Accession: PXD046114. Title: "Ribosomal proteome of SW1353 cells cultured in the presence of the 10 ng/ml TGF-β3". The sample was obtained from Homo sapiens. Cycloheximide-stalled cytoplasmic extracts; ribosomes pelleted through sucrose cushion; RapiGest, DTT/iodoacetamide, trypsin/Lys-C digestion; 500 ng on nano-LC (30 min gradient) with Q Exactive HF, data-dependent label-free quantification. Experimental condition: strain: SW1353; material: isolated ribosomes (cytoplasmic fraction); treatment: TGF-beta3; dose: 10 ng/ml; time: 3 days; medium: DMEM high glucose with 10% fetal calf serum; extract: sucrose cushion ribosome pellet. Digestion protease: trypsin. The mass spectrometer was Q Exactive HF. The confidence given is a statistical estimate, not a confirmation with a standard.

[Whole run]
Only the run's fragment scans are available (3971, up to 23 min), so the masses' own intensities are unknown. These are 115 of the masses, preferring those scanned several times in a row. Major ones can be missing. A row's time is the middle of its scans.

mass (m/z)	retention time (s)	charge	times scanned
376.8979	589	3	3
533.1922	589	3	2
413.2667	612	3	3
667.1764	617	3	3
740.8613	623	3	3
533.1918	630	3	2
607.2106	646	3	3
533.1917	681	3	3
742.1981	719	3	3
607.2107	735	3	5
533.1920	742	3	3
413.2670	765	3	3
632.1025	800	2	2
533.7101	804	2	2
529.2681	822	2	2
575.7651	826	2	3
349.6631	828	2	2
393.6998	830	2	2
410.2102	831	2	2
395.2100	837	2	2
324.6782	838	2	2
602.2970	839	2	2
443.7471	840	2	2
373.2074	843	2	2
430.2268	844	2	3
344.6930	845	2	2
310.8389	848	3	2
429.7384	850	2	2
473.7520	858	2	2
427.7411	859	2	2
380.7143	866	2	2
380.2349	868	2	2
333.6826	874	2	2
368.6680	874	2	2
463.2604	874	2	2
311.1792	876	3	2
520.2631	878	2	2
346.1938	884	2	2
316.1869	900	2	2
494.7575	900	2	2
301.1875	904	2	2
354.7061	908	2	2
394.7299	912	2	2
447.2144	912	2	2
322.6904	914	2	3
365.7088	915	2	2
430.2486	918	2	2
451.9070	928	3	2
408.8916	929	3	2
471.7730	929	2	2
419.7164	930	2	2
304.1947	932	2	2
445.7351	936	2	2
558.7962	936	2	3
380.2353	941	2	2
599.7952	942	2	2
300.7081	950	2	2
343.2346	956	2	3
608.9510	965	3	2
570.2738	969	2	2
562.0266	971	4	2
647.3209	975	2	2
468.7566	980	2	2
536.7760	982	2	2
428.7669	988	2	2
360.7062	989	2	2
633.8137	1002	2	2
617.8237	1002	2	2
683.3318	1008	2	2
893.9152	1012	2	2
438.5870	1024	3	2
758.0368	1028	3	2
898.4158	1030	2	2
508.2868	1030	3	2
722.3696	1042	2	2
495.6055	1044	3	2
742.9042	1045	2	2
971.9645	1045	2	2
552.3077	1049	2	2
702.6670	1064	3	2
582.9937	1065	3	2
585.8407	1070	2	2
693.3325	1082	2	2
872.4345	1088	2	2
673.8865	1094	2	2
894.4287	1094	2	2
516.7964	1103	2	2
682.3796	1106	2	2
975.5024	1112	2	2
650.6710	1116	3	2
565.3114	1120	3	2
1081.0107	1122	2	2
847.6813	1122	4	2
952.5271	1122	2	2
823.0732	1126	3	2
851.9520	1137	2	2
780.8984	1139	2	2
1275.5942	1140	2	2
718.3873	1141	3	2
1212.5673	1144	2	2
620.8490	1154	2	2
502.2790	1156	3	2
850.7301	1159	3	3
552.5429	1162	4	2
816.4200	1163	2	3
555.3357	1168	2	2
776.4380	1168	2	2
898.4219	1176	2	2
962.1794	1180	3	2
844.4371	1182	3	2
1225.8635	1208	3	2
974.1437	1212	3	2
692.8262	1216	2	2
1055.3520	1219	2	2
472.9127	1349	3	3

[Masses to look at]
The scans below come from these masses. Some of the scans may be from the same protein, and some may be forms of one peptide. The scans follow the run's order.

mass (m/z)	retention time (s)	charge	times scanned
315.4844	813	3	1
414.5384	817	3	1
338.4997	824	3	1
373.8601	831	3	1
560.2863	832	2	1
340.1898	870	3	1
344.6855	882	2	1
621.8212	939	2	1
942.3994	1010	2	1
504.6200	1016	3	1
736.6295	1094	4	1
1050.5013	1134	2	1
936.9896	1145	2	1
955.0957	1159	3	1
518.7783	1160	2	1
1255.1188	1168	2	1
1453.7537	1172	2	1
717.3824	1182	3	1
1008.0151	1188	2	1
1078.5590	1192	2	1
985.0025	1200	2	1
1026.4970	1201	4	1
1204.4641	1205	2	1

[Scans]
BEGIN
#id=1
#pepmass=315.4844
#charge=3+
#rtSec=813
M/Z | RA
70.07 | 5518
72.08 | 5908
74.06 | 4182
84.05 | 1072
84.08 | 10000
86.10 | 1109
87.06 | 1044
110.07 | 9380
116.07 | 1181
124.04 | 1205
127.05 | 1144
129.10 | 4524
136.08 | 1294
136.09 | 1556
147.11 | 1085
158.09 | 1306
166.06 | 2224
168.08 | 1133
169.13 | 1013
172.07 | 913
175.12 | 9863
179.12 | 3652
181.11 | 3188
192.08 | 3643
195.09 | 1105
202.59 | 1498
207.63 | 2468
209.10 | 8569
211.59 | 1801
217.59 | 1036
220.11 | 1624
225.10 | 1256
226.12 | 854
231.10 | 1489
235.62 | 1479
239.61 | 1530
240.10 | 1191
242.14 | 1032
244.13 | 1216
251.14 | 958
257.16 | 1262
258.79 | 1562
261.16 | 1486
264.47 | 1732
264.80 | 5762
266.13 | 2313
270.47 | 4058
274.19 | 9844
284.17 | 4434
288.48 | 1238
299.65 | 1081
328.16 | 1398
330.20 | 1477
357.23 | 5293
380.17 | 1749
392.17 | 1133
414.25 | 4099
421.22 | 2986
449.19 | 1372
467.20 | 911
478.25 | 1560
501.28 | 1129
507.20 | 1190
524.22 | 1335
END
Annotation:
* 175.12 = y1
* 274.19 = y2
* 421.22 = y3
* 478.25 = y4
* 209.10 = b2
* 266.13 = b3
* 380.17 = b4
* 467.20 = b5
* 524.22 = b6
* 158.09 = y1-NH3
* 257.16 = y2-NH3
* 357.23 = y3-CH4SO
* 414.25 = y4-CH4SO
* 501.28 = y5-CH4SO
* 449.19 = b5-H2O
* 225.10 = b5-H2O++
* 507.20 = b6-NH3
* 181.11 = a2
* 72.08 = imm(V)
* 87.06 = imm(N)
* 110.07 = imm(H)
Best candidate: AHGNSGM[Oxidation]VR
How sure: 99%

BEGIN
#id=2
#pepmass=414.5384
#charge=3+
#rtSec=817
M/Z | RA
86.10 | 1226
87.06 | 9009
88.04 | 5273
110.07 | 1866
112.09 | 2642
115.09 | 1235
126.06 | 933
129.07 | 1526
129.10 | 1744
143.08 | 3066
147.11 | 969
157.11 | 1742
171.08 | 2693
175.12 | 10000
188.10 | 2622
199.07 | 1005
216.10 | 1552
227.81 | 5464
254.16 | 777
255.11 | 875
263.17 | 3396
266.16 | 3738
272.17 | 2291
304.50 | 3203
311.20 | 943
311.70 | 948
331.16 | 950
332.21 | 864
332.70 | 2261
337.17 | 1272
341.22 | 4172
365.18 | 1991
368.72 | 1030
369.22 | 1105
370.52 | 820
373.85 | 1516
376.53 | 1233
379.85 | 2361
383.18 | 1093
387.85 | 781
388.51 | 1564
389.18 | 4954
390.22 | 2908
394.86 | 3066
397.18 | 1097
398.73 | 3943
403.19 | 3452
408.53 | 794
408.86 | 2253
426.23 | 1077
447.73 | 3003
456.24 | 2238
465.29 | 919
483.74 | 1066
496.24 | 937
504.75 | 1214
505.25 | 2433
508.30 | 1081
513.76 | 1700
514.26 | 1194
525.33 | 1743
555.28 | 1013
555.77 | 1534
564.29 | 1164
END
Annotation:
* 175.12 = y1
* 525.33 = y4
* 263.17 = y4++
* 341.22 = y5++
* 398.73 = y6++
* 456.24 = y7++
* 304.50 = y7+++
* 513.76 = y8++
* 564.29 = y9++
* 376.53 = y9+++
* 216.10 = b2
* 157.11 = y1-H2O
* 508.30 = y4-NH3
* 332.70 = y5-NH3++
* 390.22 = y6-NH3++
* 447.73 = y7-NH3++
* 504.75 = y8-H2O++
* 505.25 = y8-NH3++
* 555.28 = y9-H2O++
* 555.77 = y9-NH3++
* 199.07 = b2-NH3
* 87.06 = a1
* 188.10 = a2
* 408.53 = prec-H2O+++
* 408.86 = prec-NH3+++
* 254.16 = internal RP
* 88.04 = imm(D)
* 112.09 = imm(R-NH3)
Best candidate: NTDDDRPPRR
How sure: 99%

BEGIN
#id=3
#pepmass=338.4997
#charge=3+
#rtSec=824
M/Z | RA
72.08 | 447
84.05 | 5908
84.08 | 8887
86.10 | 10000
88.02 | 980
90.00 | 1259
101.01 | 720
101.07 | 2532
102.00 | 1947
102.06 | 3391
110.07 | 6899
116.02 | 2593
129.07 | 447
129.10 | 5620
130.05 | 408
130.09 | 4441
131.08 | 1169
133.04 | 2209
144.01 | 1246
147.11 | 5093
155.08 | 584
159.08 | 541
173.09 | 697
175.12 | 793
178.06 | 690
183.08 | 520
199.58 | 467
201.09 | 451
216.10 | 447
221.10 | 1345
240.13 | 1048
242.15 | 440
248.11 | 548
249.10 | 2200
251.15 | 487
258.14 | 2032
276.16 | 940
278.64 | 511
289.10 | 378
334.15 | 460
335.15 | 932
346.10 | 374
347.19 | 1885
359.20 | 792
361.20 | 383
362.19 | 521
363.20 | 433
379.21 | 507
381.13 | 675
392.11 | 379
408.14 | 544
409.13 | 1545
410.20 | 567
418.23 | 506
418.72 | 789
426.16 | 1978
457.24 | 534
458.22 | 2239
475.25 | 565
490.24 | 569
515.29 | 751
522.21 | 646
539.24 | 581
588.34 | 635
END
Annotation:
* 147.11 = y1
* 276.16 = y2
* 347.19 = y3
* 475.25 = y4
* 588.34 = y5
* 363.20 = y6++
* 289.10 = b2
* 426.16 = b3
* 539.24 = b4
* 334.15 = b5++
* 129.10 = y1-H2O
* 130.09 = y1-NH3
* 258.14 = y2-H2O
* 457.24 = y4-H2O
* 458.22 = y4-NH3
* 418.23 = y7-H2O++
* 418.72 = y7-NH3++
* 408.14 = b3-H2O
* 409.13 = b3-NH3
* 522.21 = b4-NH3
* 133.04 = a1
* 173.09 = internal AE-CO
* 183.08 = internal AE-H2O
* 201.09 = internal AE
* 242.15 = internal LQ
* 251.15 = internal HL
* 379.21 = internal QHL
* 84.05 = imm(E-H2O)
* 84.08 = imm(K-NH3)
* 86.10 = imm(L/I)
* 101.07 = imm(Q)
* 102.06 = imm(E)
* 110.07 = imm(H)
Best candidate: C[Carbamidomethyl]QHLQAEK
How sure: 99%

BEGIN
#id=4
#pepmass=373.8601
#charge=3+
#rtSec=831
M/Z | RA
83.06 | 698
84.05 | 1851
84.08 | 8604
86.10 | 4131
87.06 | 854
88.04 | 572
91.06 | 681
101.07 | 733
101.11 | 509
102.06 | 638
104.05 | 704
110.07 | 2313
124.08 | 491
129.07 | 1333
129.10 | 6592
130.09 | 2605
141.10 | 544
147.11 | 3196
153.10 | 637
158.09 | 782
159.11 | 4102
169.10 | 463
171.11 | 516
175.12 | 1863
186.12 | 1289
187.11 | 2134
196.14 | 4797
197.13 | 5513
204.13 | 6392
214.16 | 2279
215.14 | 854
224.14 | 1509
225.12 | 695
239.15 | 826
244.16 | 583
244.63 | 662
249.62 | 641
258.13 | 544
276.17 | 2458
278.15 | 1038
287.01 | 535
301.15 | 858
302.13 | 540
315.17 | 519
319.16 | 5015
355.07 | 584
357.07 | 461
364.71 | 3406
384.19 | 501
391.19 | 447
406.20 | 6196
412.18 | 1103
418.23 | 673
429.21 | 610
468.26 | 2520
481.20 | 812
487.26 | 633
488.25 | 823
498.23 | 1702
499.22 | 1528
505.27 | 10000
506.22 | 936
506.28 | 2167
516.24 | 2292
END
Annotation:
* 147.11 = y1
* 204.13 = y2
* 319.16 = y3
* 418.23 = y4
* 505.27 = y5
* 186.12 = b2
* 315.17 = b3
* 429.21 = b4
* 516.24 = b5
* 129.10 = y1-H2O
* 130.09 = y1-NH3
* 187.11 = y2-NH3
* 301.15 = y3-H2O
* 302.13 = y3-NH3
* 169.10 = b2-NH3
* 412.18 = b4-NH3
* 498.23 = b5-H2O
* 499.22 = b5-NH3
* 249.62 = b5-H2O++
* 101.11 = a1
* 84.05 = imm(E-H2O)
* 84.08 = imm(K-NH3)
* 87.06 = imm(N)
* 88.04 = imm(D)
* 102.06 = imm(E)
Best candidate: KGENSVSVDGK
How sure: 99%

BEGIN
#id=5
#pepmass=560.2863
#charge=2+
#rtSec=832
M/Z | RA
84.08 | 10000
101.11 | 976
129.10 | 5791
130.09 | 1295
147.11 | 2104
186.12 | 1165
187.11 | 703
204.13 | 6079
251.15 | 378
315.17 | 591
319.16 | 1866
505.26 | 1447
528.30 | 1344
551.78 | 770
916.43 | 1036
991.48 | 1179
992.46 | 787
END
Same neutral mass as scan 4, in a different charge state and at about the same time. The peaks in common include scan 4's b2, b3, y1, y2, y3 and y5.
Annotation:
* 147.11 = y1
* 204.13 = y2
* 319.16 = y3
* 505.26 = y5
* 991.48 = y10
* 186.12 = b2
* 315.17 = b3
* 916.43 = b9
* 129.10 = y1-H2O
* 130.09 = y1-NH3
* 187.11 = y2-NH3
* 101.11 = a1
* 551.78 = prec-NH3++
* 84.08 = imm(K-NH3)
Best candidate: KGENSVSVDGK
How sure: 99%

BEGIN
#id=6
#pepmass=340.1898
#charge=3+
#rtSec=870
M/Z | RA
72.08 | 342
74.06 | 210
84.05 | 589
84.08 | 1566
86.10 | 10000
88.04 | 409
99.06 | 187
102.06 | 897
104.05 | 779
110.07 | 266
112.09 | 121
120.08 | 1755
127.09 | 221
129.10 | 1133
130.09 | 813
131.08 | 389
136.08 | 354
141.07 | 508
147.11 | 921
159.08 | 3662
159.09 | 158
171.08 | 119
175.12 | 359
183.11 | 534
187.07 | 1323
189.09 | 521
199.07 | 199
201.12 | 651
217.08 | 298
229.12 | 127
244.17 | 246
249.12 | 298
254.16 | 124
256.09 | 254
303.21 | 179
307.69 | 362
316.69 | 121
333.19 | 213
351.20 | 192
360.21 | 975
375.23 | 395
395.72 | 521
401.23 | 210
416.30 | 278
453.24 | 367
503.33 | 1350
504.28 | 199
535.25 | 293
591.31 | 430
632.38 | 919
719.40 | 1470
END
Annotation:
* 147.11 = y1
* 74.06 = y1++
* 303.21 = y2
* 416.30 = y3
* 503.33 = y4
* 632.38 = y5
* 316.69 = y5++
* 719.40 = y6
* 360.21 = y6++
* 395.72 = y7++
* 453.24 = y8++
* 229.12 = b2
* 129.10 = y1-H2O
* 130.09 = y1-NH3
* 307.69 = y5-H2O++
* 351.20 = y6-H2O++
* 201.12 = a2
* 131.08 = internal AS-CO
* 141.07 = internal AS-H2O
* 159.08 = internal AS
* 187.07 = internal DA
* 189.09 = internal SE-CO
* 199.07 = internal SE-H2O
* 217.08 = internal SE
* 84.05 = imm(E-H2O)
* 84.08 = imm(K-NH3)
* 86.10 = imm(L/I)
* 88.04 = imm(D)
* 102.06 = imm(E)
* 112.09 = imm(R-NH3)
Best candidate: LDASESLRK
How sure: 99%

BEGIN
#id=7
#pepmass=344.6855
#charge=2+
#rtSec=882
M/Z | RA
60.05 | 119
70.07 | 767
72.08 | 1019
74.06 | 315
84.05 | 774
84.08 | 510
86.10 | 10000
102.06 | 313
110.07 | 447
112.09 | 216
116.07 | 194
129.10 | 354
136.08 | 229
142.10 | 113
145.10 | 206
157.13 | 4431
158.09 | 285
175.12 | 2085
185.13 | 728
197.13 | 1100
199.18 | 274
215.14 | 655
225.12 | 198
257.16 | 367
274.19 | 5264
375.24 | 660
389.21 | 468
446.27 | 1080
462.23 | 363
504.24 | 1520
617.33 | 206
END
Annotation:
* 504.24 = y5
* 185.13 = b2
* 129.10 = y1-H2O
* 157.13 = a2
* 84.08 = imm(K-NH3)
* 86.10 = imm(L/I)
Best candidate: IAGDANK
How sure: 40%

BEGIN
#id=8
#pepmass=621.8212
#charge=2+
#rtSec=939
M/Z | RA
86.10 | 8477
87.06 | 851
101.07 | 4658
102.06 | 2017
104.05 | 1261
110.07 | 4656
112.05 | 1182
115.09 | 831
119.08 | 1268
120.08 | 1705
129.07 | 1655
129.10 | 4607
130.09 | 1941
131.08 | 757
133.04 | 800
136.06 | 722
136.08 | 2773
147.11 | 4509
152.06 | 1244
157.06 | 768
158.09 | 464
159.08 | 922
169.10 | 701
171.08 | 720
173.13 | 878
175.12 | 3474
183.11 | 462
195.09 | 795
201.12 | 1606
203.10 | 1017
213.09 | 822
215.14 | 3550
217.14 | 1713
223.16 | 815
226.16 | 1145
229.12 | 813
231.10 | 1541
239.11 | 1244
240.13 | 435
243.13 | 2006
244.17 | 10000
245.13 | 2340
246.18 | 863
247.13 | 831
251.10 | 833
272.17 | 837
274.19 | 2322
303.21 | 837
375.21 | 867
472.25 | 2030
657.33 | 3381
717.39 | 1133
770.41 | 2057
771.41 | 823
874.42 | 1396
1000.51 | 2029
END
Annotation:
* 175.12 = y1
* 472.25 = y4
* 657.33 = y6
* 770.41 = y7
* 1000.51 = y9
* 243.13 = b2
* 158.09 = y1-NH3
* 215.14 = a2
* 86.10 = imm(L/I)
* 101.07 = imm(Q)
* 102.06 = imm(E)
Best candidate: LETELGQPAER
How sure: 80%

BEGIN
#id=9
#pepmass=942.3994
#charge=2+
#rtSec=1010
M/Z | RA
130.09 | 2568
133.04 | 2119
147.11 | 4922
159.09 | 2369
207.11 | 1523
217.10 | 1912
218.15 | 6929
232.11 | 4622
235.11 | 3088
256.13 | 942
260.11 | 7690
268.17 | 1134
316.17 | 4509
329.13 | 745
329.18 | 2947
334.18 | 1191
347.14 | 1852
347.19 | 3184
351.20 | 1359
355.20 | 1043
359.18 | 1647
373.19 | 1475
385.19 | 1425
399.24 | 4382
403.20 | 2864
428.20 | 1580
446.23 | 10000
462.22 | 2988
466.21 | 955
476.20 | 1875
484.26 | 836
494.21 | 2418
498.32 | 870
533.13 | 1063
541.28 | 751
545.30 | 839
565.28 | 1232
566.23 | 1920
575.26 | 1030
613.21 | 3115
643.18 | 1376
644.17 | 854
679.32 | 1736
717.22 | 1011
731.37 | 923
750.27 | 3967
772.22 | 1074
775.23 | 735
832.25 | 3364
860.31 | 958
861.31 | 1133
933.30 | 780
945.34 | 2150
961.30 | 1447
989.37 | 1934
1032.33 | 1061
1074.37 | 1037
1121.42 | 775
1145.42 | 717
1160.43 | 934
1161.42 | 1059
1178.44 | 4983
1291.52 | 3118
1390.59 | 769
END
Annotation:
* 147.11 = y1
* 218.15 = y2
* 347.19 = y3
* 462.22 = y4
* 613.21 = y5
* 750.27 = y6
* 1121.42 = y9
* 1178.44 = y10
* 1291.52 = y11
* 1390.59 = y12
* 235.11 = b2
* 334.18 = b3
* 494.21 = b4
* 130.09 = y1-NH3
* 329.18 = y3-H2O
* 861.31 = y7-NH3
* 989.37 = y8-NH3
* 1160.43 = y10-H2O
* 1161.42 = y10-NH3
* 217.10 = b2-H2O
* 316.17 = b3-H2O
* 476.20 = b4-H2O
* 575.26 = b5-H2O
* 207.11 = a2
* 466.21 = a4
* 232.11 = internal VC[Carbamidomethyl]-CO
* 260.11 = internal VC[Carbamidomethyl]
* 329.13 = internal SVC[Carbamidomethyl]-H2O
* 347.14 = internal SVC[Carbamidomethyl]
* 359.18 = internal VC[Carbamidomethyl]V
* 373.19 = internal C[Carbamidomethyl]VL
* 533.13 = internal HC[Trioxidation]DE
* 133.04 = imm(C(cam))
Best candidate: FSVC[Carbamidomethyl]VLGDQQHC[Trioxidation]DEAK
How sure: 90%

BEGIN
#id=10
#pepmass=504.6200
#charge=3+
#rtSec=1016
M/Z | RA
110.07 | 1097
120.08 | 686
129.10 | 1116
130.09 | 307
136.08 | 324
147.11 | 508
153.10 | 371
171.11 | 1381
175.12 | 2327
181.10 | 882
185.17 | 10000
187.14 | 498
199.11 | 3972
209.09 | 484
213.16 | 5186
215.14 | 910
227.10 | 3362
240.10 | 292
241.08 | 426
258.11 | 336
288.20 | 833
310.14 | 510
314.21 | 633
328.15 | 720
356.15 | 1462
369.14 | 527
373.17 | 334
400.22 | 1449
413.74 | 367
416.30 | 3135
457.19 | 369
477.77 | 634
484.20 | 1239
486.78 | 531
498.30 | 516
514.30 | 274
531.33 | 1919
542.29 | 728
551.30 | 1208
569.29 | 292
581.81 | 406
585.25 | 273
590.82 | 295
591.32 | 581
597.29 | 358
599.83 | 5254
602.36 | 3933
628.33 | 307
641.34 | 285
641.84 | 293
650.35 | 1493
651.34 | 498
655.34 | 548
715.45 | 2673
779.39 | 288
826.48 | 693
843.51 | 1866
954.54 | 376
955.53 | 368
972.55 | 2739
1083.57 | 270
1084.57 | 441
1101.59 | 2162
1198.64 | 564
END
Annotation:
* 175.12 = y1
* 288.20 = y2
* 416.30 = y3
* 531.33 = y4
* 602.36 = y5
* 715.45 = y6
* 843.51 = y7
* 972.55 = y8
* 486.78 = y8++
* 1101.59 = y9
* 551.30 = y9++
* 1198.64 = y10
* 599.83 = y10++
* 400.22 = y10+++
* 650.35 = y11++
* 213.16 = b2
* 314.21 = b3
* 514.30 = y4-NH3
* 826.48 = y7-NH3
* 413.74 = y7-NH3++
* 954.54 = y8-H2O
* 955.53 = y8-NH3
* 477.77 = y8-H2O++
* 1083.57 = y9-H2O
* 1084.57 = y9-NH3
* 542.29 = y9-H2O++
* 590.82 = y10-H2O++
* 591.32 = y10-NH3++
* 641.34 = y11-H2O++
* 641.84 = y11-NH3++
* 779.39 = b7-H2O
* 185.17 = a2
* 171.11 = internal TP-CO
* 181.10 = internal TP-H2O
* 187.14 = internal LT-CO
* 199.11 = internal TP
* 209.09 = internal PE-H2O
* 215.14 = internal LT
* 227.10 = internal PE
* 240.10 = internal EQ-H2O
* 258.11 = internal EQ
* 310.14 = internal TPE-H2O
* 328.15 = internal TPE
* 356.15 = internal PEE
* 457.19 = internal TPEE
* 484.20 = internal PEEQ
* 597.29 = internal PEEQL
Best candidate: VLTPEEQLADKLR
How sure: 99%

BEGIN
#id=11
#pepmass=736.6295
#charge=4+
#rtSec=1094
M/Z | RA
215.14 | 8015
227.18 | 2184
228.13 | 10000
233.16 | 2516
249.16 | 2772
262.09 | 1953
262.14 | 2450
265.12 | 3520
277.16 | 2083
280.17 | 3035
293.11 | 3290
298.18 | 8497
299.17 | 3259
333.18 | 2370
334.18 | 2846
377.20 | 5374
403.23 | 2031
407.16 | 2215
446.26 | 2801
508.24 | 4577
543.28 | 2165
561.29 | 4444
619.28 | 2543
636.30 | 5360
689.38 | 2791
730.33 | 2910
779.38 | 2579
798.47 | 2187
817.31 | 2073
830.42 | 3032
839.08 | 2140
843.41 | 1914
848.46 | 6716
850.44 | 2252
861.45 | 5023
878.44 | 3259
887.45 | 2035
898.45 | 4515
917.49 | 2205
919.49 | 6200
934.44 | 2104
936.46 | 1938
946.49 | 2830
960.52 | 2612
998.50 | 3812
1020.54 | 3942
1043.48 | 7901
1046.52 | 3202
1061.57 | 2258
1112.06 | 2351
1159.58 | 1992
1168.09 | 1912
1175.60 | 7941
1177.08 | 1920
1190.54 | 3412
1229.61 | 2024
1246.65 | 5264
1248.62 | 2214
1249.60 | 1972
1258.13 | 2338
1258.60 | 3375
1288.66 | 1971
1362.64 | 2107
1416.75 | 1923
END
Annotation:
* 262.14 = y2
* 333.18 = y3
* 446.26 = y4
* 561.29 = y5
* 689.38 = y6
* 917.49 = y8
* 1046.52 = y9
* 1175.60 = y10
* 1288.66 = y11
* 1416.75 = y12
* 898.45 = y15++
* 998.50 = y17++
* 1112.06 = y19++
* 1258.13 = y21++
* 839.08 = y21+++
* 215.14 = b2
* 1249.60 = b21++
* 543.28 = y5-H2O
* 946.49 = y16-NH3++
* 1168.09 = y20-NH3++
* 298.18 = b3-H2O
* 407.16 = internal YEN
Best candidate: LTTLYENLSIHNQQLEEEVKDLADK
How sure: 99%
Apparently also in the isolation window: NLANTVTEEILEK (2+, m/z 737.39): b2 228.13, y7 861.45, y8 960.52, y9 1061.57, y11 1246.65

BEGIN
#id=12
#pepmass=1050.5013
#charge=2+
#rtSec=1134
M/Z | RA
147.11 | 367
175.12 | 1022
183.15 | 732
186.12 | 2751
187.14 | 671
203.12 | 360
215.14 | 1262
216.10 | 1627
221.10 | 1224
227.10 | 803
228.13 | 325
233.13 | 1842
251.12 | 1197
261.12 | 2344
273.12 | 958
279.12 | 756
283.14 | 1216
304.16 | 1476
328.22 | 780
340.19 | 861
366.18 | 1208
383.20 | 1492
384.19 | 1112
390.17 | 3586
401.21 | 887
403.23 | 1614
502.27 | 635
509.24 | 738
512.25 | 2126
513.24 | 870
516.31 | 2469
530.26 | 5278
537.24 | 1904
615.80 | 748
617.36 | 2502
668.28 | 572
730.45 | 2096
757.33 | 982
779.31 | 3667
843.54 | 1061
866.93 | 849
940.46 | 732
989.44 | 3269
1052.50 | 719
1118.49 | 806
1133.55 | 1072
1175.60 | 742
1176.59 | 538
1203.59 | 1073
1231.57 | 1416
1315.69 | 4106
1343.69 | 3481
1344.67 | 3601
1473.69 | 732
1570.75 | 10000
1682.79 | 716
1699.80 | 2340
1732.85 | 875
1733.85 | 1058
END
Annotation:
* 221.10 = y2
* 757.33 = y6
* 1118.49 = y9
* 1231.57 = y10
* 1473.69 = y12
* 1570.75 = y13
* 1699.80 = y14
* 216.10 = b2
* 273.12 = b3
* 401.21 = b4
* 530.26 = b5
* 1133.55 = b10
* 615.80 = b11++
* 1343.69 = b12
* 1732.85 = b15
* 866.93 = b15++
* 940.46 = b16++
* 383.20 = b4-H2O
* 384.19 = b4-NH3
* 512.25 = b5-H2O
* 502.27 = a5
* 1315.69 = a12
* 186.12 = internal GK
* 227.10 = internal EP
* 233.13 = internal PY-CO
* 251.12 = internal FM-CO
* 261.12 = internal PY
* 279.12 = internal FM
* 340.19 = internal PEL
* 390.17 = internal PYE
* 537.24 = internal PYEF
* 668.28 = internal PYEFM
* 1733.85 = b15 isotope
Best candidate: TNGKEPELLEPIPYEFMA, carrying a sodium ion in place of a proton (+21.982 Da) at an undetermined site
How sure: 90%

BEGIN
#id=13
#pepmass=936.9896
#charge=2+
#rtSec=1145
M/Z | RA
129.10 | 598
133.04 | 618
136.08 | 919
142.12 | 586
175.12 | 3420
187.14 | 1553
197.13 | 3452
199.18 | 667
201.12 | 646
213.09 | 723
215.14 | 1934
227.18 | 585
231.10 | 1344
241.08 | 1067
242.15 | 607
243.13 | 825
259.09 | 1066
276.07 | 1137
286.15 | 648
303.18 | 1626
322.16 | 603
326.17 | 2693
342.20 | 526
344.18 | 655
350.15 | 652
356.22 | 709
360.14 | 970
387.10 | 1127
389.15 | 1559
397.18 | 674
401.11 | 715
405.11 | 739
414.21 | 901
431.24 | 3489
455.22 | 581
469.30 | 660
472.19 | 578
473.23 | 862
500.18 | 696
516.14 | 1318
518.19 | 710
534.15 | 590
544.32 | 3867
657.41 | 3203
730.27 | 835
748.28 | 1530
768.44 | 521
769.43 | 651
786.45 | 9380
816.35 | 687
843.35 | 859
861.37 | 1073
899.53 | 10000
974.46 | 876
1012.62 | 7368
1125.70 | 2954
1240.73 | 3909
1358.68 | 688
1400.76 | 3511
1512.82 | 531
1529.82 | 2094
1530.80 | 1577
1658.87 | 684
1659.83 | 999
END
Annotation:
* 175.12 = y1
* 303.18 = y2
* 431.24 = y3
* 544.32 = y4
* 657.41 = y5
* 786.45 = y6
* 899.53 = y7
* 1012.62 = y8
* 1125.70 = y9
* 1240.73 = y10
* 1400.76 = y11
* 215.14 = b2
* 344.18 = b3
* 473.23 = b4
* 748.28 = b6
* 861.37 = b7
* 974.46 = b8
* 286.15 = y2-NH3
* 414.21 = y3-NH3
* 768.44 = y6-H2O
* 769.43 = y6-NH3
* 197.13 = b2-H2O
* 326.17 = b3-H2O
* 455.22 = b4-H2O
* 730.27 = b6-H2O
* 843.35 = b7-H2O
* 187.14 = a2
* 199.18 = internal LL-CO
* 213.09 = internal TE-H2O
* 227.18 = internal LL
* 231.10 = internal TE
* 241.08 = internal EE-H2O
* 242.15 = internal IQ
* 243.13 = internal IE
* 259.09 = internal EE
* 276.07 = internal C[Carbamidomethyl]D
* 342.20 = internal DLL
* 356.22 = internal LIE
* 360.14 = internal TEE
* 387.10 = internal EC[Carbamidomethyl]D-H2O
* 389.15 = internal C[Carbamidomethyl]DL
* 405.11 = internal EC[Carbamidomethyl]D
* 469.30 = internal LLIE
* 518.19 = internal EC[Carbamidomethyl]DL
* 534.15 = internal EEC[Carbamidomethyl]D
* 133.04 = imm(C(cam))
Best candidate: LTEEC[Carbamidomethyl]DLLIEIIQQR
How sure: 99%

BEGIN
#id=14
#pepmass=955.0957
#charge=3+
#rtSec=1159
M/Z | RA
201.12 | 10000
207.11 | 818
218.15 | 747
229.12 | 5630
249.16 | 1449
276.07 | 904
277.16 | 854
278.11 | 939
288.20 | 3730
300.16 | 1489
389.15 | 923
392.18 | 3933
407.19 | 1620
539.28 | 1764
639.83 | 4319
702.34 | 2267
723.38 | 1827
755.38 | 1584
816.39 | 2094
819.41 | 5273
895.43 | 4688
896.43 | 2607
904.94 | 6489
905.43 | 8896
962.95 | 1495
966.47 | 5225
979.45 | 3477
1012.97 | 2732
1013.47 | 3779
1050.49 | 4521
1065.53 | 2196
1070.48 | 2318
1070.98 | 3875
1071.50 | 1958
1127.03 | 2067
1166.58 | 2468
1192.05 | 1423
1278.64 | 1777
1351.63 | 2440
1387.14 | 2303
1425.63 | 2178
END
Annotation:
* 218.15 = y2
* 539.28 = y5
* 702.34 = y6
* 816.39 = y7
* 979.45 = y8
* 1050.49 = y9
* 201.12 = b2
* 389.15 = internal IC[Carbamidomethyl]D
Best candidate: LSEAESSDSSVSFIC[Carbamidomethyl]DVAYNYFSSAK
How sure: 90%

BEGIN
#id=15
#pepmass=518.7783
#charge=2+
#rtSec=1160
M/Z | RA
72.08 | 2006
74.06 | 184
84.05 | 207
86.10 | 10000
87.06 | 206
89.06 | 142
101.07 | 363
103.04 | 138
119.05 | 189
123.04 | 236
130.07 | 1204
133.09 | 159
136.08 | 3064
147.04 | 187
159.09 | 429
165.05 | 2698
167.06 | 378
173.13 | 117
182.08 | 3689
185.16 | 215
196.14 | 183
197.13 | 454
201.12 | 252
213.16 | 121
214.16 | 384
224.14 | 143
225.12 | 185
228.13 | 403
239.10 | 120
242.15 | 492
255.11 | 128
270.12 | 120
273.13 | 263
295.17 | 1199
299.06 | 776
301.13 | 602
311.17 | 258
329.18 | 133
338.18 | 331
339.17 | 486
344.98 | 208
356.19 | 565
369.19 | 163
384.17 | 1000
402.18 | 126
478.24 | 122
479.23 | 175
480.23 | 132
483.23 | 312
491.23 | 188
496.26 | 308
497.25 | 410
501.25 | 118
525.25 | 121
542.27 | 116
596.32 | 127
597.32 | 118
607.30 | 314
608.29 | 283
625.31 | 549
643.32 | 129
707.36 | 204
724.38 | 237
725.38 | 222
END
Annotation:
* 182.08 = y1
* 295.17 = y2
* 242.15 = b2
* 356.19 = b3
* 542.27 = b4
* 643.32 = b5
* 224.14 = b2-H2O
* 225.12 = b2-NH3
* 338.18 = b3-H2O
* 339.17 = b3-NH3
* 625.31 = b5-H2O
* 724.38 = b6-H2O
* 101.07 = a1
* 214.16 = a2
* 173.13 = internal TV-CO
* 185.16 = internal VL-CO
* 201.12 = internal TV
* 213.16 = internal VL
* 228.13 = internal IN
* 273.13 = internal NW-CO
* 301.13 = internal NW
* 384.17 = internal NWT-H2O
* 402.18 = internal NWT
* 501.25 = internal NWTV
* 72.08 = imm(V)
* 74.06 = imm(T)
* 84.05 = imm(Q-NH3)
* 86.10 = imm(L/I)
* 87.06 = imm(N)
* 136.08 = imm(Y)
* 159.09 = imm(W)
Best candidate: QINWTVLY
How sure: 99%

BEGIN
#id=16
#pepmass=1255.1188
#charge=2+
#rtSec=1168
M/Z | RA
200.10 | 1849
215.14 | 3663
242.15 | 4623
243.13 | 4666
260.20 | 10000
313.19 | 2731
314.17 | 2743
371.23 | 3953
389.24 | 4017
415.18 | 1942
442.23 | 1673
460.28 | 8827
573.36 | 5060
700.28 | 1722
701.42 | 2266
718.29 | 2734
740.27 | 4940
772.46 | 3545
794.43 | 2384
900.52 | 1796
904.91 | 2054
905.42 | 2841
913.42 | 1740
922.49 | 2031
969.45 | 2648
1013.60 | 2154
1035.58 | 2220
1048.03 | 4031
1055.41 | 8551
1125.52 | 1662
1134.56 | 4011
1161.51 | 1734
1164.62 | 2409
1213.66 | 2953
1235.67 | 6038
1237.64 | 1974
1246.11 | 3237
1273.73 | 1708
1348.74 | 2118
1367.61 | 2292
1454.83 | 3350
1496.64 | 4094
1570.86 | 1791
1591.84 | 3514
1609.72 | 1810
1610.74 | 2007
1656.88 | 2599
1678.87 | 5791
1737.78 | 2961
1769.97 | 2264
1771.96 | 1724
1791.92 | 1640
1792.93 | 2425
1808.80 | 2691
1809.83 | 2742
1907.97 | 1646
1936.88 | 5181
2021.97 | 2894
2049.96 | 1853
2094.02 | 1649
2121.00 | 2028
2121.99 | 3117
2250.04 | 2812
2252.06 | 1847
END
Annotation:
* 260.20 = y2
* 389.24 = y3
* 460.28 = y4
* 573.36 = y5
* 701.42 = y6
* 772.46 = y7
* 900.52 = y8
* 1013.60 = y9
* 1454.83 = y13
* 1591.84 = y14
* 1678.87 = y15
* 1048.03 = y19++
* 243.13 = b2
* 415.18 = b4
* 718.29 = b7
* 1055.41 = b10
* 1367.61 = b13
* 1496.64 = b14
* 1609.72 = b15
* 1737.78 = b16
* 1936.88 = b18
* 2049.96 = b19
* 2121.00 = b20
* 2250.04 = b21
* 371.23 = y3-H2O
* 700.28 = b7-H2O
* 215.14 = a2
* 2021.97 = a19
* 1246.11 = prec-H2O++
* 200.10 = internal QA
* 242.15 = internal QI
* 313.19 = internal QIA
* 314.17 = internal IAE
* 442.23 = internal QIAE
* 2121.99 = b20 isotope
Best candidate: LEGDSTDLSDQIAELQAQIAELK plus a sodium ion in place of a proton (+21.982 Da), site not determined
How sure: 90%

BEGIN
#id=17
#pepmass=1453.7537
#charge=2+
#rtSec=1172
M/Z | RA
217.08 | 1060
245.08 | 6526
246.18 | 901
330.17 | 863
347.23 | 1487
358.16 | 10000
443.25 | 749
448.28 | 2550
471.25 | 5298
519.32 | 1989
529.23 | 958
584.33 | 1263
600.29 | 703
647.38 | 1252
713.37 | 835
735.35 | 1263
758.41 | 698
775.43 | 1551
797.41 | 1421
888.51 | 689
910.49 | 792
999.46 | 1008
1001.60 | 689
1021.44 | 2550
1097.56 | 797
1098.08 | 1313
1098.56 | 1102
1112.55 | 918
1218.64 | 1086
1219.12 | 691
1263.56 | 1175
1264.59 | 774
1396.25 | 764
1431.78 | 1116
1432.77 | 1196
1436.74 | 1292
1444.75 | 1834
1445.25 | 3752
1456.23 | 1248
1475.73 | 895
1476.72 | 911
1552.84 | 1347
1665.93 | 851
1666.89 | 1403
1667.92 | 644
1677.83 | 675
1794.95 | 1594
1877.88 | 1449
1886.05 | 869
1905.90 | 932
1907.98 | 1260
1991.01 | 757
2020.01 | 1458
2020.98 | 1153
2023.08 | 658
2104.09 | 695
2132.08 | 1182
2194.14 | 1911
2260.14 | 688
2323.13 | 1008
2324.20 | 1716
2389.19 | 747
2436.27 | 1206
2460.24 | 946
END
Annotation:
* 246.18 = y2
* 347.23 = y3
* 448.28 = y4
* 519.32 = y5
* 647.38 = y6
* 775.43 = y7
* 888.51 = y8
* 1001.60 = y9
* 1431.78 = y14
* 1794.95 = y17
* 2023.08 = y19
* 2194.14 = y21
* 1097.56 = y21++
* 2436.27 = y23
* 1218.64 = y23++
* 1396.25 = y26++
* 245.08 = b2
* 358.16 = b3
* 471.25 = b4
* 584.33 = b5
* 713.37 = b6
* 999.46 = b9
* 1112.55 = b10
* 1263.56 = b11
* 1475.73 = b13
* 1905.90 = b18
* 2132.08 = b20
* 2260.14 = b21
* 758.41 = y7-NH3
* 217.08 = a2
* 330.17 = a3
* 443.25 = a4
* 2104.09 = a20
* 1444.75 = prec-H2O++
* 1445.25 = prec-NH3++
* 1432.77 = y14 isotope
Best candidate: DELILEGNDIELVSNSAALIQQATTVK with a sodium ion in place of a proton (+21.982 Da); the site is not settled
How sure: 90%

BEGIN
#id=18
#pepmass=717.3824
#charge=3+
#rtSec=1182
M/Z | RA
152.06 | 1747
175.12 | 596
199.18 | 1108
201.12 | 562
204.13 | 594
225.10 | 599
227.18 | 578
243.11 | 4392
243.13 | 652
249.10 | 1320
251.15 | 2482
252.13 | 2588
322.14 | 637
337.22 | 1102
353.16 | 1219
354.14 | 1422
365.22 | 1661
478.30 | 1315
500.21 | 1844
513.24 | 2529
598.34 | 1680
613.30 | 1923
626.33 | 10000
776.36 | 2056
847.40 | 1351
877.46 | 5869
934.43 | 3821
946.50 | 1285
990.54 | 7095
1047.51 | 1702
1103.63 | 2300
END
Annotation:
* 243.11 = y2
* 500.21 = y4
* 613.30 = y5
* 776.36 = y6
* 847.40 = y7
* 934.43 = y8
* 1047.51 = y9
* 251.15 = b2
* 513.24 = b4
* 626.33 = b5
* 877.46 = b8
* 990.54 = b9
* 1103.63 = b10
* 225.10 = y2-H2O
* 353.16 = y3-H2O
* 354.14 = y3-NH3
* 598.34 = a5
* 199.18 = internal LL-CO
* 201.12 = internal LS
* 227.18 = internal LL
* 243.13 = internal LE
* 252.13 = internal PPG
* 322.14 = internal SAY
* 365.22 = internal LPPG
* 478.30 = internal PPGLL
Best candidate: HLDFLPPGLLLSAYLEQHS
How sure: 99%

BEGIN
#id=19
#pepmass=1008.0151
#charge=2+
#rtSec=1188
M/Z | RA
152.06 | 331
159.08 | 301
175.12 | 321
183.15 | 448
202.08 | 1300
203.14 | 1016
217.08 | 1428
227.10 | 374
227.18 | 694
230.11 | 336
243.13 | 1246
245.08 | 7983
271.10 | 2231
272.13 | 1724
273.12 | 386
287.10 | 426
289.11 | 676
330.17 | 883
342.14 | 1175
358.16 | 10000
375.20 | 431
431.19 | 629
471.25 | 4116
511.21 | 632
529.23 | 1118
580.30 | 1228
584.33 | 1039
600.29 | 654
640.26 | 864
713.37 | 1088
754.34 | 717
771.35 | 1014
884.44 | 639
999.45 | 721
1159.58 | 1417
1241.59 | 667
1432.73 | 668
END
Relative to scan 17, the neutral mass is about 891.48 Da lighter. The peaks in common include that scan's b2, b3, b4, b5 and b6.
Annotation:
* 203.14 = y2
* 245.08 = b2
* 358.16 = b3
* 471.25 = b4
* 584.33 = b5
* 713.37 = b6
* 884.44 = b8
* 1241.59 = b11
* 217.08 = a2
* 330.17 = a3
* 159.08 = internal SA
* 202.08 = internal SN
* 227.18 = internal LI
* 230.11 = internal SAA
* 243.13 = internal EL
* 271.10 = internal SNS-H2O
* 273.12 = internal NSA
* 287.10 = internal GND
* 289.11 = internal SNS
Best candidate: DELILEGNDIELVSNSAAL
How sure: 99%

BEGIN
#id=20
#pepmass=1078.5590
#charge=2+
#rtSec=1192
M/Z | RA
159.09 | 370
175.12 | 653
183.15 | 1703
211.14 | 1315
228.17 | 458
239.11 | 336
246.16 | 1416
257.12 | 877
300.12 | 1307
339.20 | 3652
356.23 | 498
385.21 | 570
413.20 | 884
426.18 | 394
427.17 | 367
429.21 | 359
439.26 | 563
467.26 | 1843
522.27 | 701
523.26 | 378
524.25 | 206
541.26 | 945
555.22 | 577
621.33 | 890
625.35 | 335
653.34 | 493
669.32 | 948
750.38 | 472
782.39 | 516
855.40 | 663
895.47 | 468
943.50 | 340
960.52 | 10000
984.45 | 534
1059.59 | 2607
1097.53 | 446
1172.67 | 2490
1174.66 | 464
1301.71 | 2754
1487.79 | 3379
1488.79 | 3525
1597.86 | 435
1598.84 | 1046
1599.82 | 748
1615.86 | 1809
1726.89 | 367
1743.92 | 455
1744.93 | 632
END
Annotation:
* 175.12 = y1
* 246.16 = y2
* 522.27 = y4
* 621.33 = y5
* 750.38 = y6
* 960.52 = y8
* 1059.59 = y9
* 1172.67 = y10
* 1301.71 = y11
* 1487.79 = y12
* 1615.86 = y13
* 1743.92 = y14
* 300.12 = b3
* 413.20 = b4
* 541.26 = b5
* 669.32 = b6
* 855.40 = b7
* 984.45 = b8
* 1097.53 = b9
* 943.50 = y8-NH3
* 1598.84 = y13-NH3
* 1726.89 = y14-NH3
* 385.21 = a4
* 183.15 = internal PL-CO
* 211.14 = internal PL
* 257.12 = internal QQ
* 339.20 = internal PLQ
* 429.21 = internal WEL
* 439.26 = internal ELVP
* 467.26 = internal PLQQ
* 653.34 = internal PLQQW
* 782.39 = internal PLQQWE
* 159.09 = imm(W)
* 1488.79 = y12 isotope
* 1744.93 = y14 isotope
Best candidate: SDPLQQWELVPIEVFEAR
How sure: 99%

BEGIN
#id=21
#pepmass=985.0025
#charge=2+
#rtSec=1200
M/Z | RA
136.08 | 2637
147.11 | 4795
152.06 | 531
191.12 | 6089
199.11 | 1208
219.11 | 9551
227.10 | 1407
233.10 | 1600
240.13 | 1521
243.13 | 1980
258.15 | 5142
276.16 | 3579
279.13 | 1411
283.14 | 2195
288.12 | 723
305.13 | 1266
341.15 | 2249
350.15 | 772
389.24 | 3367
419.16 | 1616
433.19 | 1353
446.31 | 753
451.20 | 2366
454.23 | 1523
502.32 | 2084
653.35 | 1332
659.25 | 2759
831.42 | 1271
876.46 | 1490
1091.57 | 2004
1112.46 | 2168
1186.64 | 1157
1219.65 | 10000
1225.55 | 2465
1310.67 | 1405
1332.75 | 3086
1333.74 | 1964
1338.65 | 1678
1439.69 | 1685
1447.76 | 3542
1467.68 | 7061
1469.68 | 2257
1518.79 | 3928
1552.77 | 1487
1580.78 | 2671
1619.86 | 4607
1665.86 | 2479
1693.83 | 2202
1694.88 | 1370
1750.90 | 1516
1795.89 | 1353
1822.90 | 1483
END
Annotation:
* 147.11 = y1
* 276.16 = y2
* 389.24 = y3
* 502.32 = y4
* 1219.65 = y10
* 1332.75 = y11
* 1447.76 = y12
* 1518.79 = y13
* 1619.86 = y14
* 1750.90 = y15
* 219.11 = b2
* 350.15 = b3
* 451.20 = b4
* 1112.46 = b10
* 1225.55 = b11
* 1338.65 = b12
* 1467.68 = b13
* 1580.78 = b14
* 1693.83 = b15
* 1822.90 = b16
* 258.15 = y2-H2O
* 433.19 = b4-H2O
* 191.12 = a2
* 1439.69 = a13
* 1552.77 = a14
* 1665.86 = a15
* 233.10 = internal MT
* 243.13 = internal IE
* 288.12 = internal TAD
* 419.16 = internal MTAD
Best candidate: AFMTADLPNELIELLEK and a sodium ion in place of a proton (+21.982 Da), position not fixed by the fragments
How sure: 90%

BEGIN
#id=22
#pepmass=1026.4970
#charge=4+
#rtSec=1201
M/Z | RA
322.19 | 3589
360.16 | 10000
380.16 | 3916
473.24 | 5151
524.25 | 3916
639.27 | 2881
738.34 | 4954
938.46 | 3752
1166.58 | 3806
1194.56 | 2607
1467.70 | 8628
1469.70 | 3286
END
Annotation:
* 322.19 = y2
* 524.25 = y4
* 639.27 = y5
* 738.34 = y6
* 938.46 = y8
* 1166.58 = y10
Best candidate: EQGTVPGFIGFGTSQSDLGYVPAIQGAEEIDSLVDSDFR with an M+1 precursor
How sure: 60%

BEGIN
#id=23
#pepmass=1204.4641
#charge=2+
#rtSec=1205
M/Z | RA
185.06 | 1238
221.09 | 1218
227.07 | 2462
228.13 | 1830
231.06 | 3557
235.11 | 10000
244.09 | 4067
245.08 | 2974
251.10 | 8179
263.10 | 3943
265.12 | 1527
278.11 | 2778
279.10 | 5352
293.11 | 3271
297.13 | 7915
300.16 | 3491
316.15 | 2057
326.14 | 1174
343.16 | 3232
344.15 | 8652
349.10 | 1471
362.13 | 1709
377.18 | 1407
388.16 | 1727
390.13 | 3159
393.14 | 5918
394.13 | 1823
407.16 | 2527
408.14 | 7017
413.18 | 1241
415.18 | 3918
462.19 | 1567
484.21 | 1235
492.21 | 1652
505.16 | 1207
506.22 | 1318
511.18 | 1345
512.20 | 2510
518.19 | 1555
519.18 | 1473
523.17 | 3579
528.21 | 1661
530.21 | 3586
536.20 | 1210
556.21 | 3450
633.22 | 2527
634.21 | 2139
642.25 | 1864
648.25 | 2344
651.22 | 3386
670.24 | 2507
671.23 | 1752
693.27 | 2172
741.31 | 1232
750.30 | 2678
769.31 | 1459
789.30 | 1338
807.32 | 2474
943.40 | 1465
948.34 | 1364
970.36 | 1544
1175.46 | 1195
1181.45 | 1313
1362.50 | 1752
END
Annotation:
* 297.13 = y2
* 231.06 = b2
* 344.15 = b3
* 415.18 = b4
* 530.21 = b5
* 693.27 = b6
* 750.30 = b7
* 807.32 = b8
* 1362.50 = b13
* 326.14 = b3-H2O
* 512.20 = b5-H2O
* 789.30 = b8-H2O
* 1181.45 = b12-H2O
* 316.15 = a3
* 278.11 = internal YGG
* 300.16 = internal DLA
* 343.16 = internal VQD
* 377.18 = internal GGYV
* 390.13 = internal DYE-H2O
* 393.14 = internal DYGG
* 407.16 = internal QDY
* 408.14 = internal DYE
* 506.22 = internal YVQD
* 523.17 = internal DYED
* 536.20 = internal QDYE
Best candidate: DDLADYGGYDGGYVQDYEDFM
How sure: 99%

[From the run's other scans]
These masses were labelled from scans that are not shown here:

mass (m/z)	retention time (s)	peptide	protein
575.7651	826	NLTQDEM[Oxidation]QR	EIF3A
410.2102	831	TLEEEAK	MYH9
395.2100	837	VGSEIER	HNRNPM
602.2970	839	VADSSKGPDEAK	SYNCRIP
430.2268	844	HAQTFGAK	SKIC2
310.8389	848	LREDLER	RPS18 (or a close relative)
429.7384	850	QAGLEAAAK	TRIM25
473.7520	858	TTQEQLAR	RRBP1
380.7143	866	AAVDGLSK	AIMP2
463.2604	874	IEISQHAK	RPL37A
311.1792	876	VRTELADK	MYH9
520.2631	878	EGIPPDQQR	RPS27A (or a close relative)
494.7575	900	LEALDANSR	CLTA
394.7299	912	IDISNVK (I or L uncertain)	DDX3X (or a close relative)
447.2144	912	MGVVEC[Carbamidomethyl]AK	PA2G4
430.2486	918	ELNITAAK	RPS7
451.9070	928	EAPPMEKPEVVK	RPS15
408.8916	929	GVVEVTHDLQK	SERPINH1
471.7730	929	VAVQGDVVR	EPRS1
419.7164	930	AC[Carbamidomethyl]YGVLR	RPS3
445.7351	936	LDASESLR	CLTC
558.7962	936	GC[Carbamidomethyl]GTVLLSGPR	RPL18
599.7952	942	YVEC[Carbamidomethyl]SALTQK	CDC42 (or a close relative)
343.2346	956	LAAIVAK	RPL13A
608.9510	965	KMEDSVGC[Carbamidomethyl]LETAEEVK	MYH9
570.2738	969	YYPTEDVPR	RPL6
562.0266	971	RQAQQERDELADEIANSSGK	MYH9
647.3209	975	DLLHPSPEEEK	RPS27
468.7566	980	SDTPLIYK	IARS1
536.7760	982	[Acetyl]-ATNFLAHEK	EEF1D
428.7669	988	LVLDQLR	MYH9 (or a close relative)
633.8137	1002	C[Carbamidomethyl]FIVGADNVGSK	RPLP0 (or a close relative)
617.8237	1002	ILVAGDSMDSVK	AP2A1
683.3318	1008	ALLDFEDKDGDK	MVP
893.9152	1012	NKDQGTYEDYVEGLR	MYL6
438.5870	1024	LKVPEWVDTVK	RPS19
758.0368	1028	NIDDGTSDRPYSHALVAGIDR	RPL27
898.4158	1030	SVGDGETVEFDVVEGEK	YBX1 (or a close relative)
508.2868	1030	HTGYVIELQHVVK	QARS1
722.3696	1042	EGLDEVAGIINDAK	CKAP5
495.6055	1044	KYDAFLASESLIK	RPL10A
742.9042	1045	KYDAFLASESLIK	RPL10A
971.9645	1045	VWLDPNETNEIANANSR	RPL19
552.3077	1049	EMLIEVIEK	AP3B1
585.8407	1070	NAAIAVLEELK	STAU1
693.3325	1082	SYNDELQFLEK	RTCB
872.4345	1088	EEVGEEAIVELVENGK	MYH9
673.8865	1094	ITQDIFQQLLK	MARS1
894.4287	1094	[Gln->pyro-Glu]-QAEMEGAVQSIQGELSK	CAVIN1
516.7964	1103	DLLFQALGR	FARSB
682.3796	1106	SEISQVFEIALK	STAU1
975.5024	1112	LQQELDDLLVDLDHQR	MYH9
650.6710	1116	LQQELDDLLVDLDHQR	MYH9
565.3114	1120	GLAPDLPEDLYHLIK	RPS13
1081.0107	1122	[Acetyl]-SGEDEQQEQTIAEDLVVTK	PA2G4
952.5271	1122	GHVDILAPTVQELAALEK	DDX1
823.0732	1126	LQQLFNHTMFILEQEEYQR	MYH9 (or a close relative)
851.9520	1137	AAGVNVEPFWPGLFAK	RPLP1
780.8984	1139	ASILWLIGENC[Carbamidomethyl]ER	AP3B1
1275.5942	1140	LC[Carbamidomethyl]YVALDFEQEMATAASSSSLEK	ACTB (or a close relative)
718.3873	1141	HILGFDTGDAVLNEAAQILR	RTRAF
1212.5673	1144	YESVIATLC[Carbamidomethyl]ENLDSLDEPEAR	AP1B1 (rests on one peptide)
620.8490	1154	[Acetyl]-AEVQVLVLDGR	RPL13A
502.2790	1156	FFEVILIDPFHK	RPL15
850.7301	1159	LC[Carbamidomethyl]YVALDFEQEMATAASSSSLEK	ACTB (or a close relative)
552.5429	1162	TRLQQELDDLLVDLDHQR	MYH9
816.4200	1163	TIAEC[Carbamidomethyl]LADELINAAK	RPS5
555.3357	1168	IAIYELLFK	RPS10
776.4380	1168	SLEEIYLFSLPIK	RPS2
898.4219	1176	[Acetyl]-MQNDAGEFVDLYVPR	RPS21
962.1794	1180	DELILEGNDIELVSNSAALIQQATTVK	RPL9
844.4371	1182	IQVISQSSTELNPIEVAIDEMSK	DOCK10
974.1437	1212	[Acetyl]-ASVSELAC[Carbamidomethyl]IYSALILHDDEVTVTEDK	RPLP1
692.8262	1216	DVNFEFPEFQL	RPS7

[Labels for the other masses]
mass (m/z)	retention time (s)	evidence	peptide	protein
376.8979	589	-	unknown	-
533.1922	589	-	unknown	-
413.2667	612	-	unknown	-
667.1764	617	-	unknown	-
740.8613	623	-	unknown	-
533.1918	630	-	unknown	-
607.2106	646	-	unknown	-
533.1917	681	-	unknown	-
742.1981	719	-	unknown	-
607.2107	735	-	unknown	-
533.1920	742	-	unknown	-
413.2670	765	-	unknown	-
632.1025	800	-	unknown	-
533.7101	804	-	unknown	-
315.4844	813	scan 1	AHGNSGM[Oxidation]VR	RPL35A
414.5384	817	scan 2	NTDDDRPPRR	EIF3A
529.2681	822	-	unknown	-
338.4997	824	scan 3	C[Carbamidomethyl]QHLQAEK	MYH9
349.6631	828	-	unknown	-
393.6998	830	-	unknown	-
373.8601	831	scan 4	KGENSVSVDGK	AP3D1
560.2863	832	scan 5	KGENSVSVDGK	AP3D1
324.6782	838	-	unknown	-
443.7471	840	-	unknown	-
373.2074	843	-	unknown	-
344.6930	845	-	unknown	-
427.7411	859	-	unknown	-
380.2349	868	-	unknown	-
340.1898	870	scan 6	LDASESLRK	CLTC
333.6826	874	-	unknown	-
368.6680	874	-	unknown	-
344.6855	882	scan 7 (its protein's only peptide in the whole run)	IAGDANK (only a guess)	DLG5, if the peptide is right (rests on one peptide)
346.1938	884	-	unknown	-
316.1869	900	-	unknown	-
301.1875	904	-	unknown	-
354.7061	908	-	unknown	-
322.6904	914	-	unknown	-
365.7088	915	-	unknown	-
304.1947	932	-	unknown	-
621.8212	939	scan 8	LETELGQPAER (uncertain)	SBF1, if the peptide is right
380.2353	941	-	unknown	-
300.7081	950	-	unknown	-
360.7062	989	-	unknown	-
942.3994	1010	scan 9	FSVC[Carbamidomethyl]VLGDQQHC[Trioxidation]DEAK	RPL10A
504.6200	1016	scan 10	VLTPEEQLADKLR	EIF3J
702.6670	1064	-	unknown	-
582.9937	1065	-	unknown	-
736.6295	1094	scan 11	LTTLYENLSIHNQQLEEEVKDLADK	CDC42BPA
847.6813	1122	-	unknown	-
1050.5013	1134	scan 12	TNGKEPELLEPIPYEFMA with a sodium ion in place of a proton (+21.982 Da) (unlocalised)	RPL21
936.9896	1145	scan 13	LTEEC[Carbamidomethyl]DLLIEIIQQR	MID1
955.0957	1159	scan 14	LSEAESSDSSVSFIC[Carbamidomethyl]DVAYNYFSSAK	LTN1
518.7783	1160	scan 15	QINWTVLY	RPL24
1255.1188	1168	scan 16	LEGDSTDLSDQIAELQAQIAELK and a sodium ion in place of a proton (+21.982 Da), position not fixed by the fragments	MYH9
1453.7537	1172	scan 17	DELILEGNDIELVSNSAALIQQATTVK with a sodium ion in place of a proton (+21.982 Da) (unlocalised)	RPL9
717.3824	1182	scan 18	HLDFLPPGLLLSAYLEQHS	R3HDM4
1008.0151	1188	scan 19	DELILEGNDIELVSNSAAL	RPL9
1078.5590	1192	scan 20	SDPLQQWELVPIEVFEAR	SBF1
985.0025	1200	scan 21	AFMTADLPNELIELLEK plus a sodium ion in place of a proton (+21.982 Da), site not determined	CLTC (or a close relative)
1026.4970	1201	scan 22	EQGTVPGFIGFGTSQSDLGYVPAIQGAEEIDSLVDSDFR with an M+1 precursor (uncertain)	LTN1, if the peptide is right
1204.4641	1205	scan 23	DDLADYGGYDGGYVQDYEDFM	EIF3J
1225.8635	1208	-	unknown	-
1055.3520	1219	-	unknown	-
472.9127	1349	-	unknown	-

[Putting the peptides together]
- Scans 3 and 16: 2 peptides of Myosin-9 (MYH9, P35579). These scans cover residues 931-938 and 1053-1075 of its 1960 residues.
- Scans 6 and 21: 2 peptides of Clathrin heavy chain 1 (CLTC, Q00610). These scans cover residues 994-1010 and 1613-1621 of its 1675 residues. 1 of the peptides could also come from a close relative.
- Scans 10 and 23: 2 peptides of Eukaryotic translation initiation factor 3 subunit J (EIF3J, O75822). These scans cover residues 107-119 and 238-258 of its 258 residues.
- Scans 17 and 19: 2 peptides of Large ribosomal subunit protein uL6 (RPL9, P32969). These scans cover residues 142-168 of its 192 residues.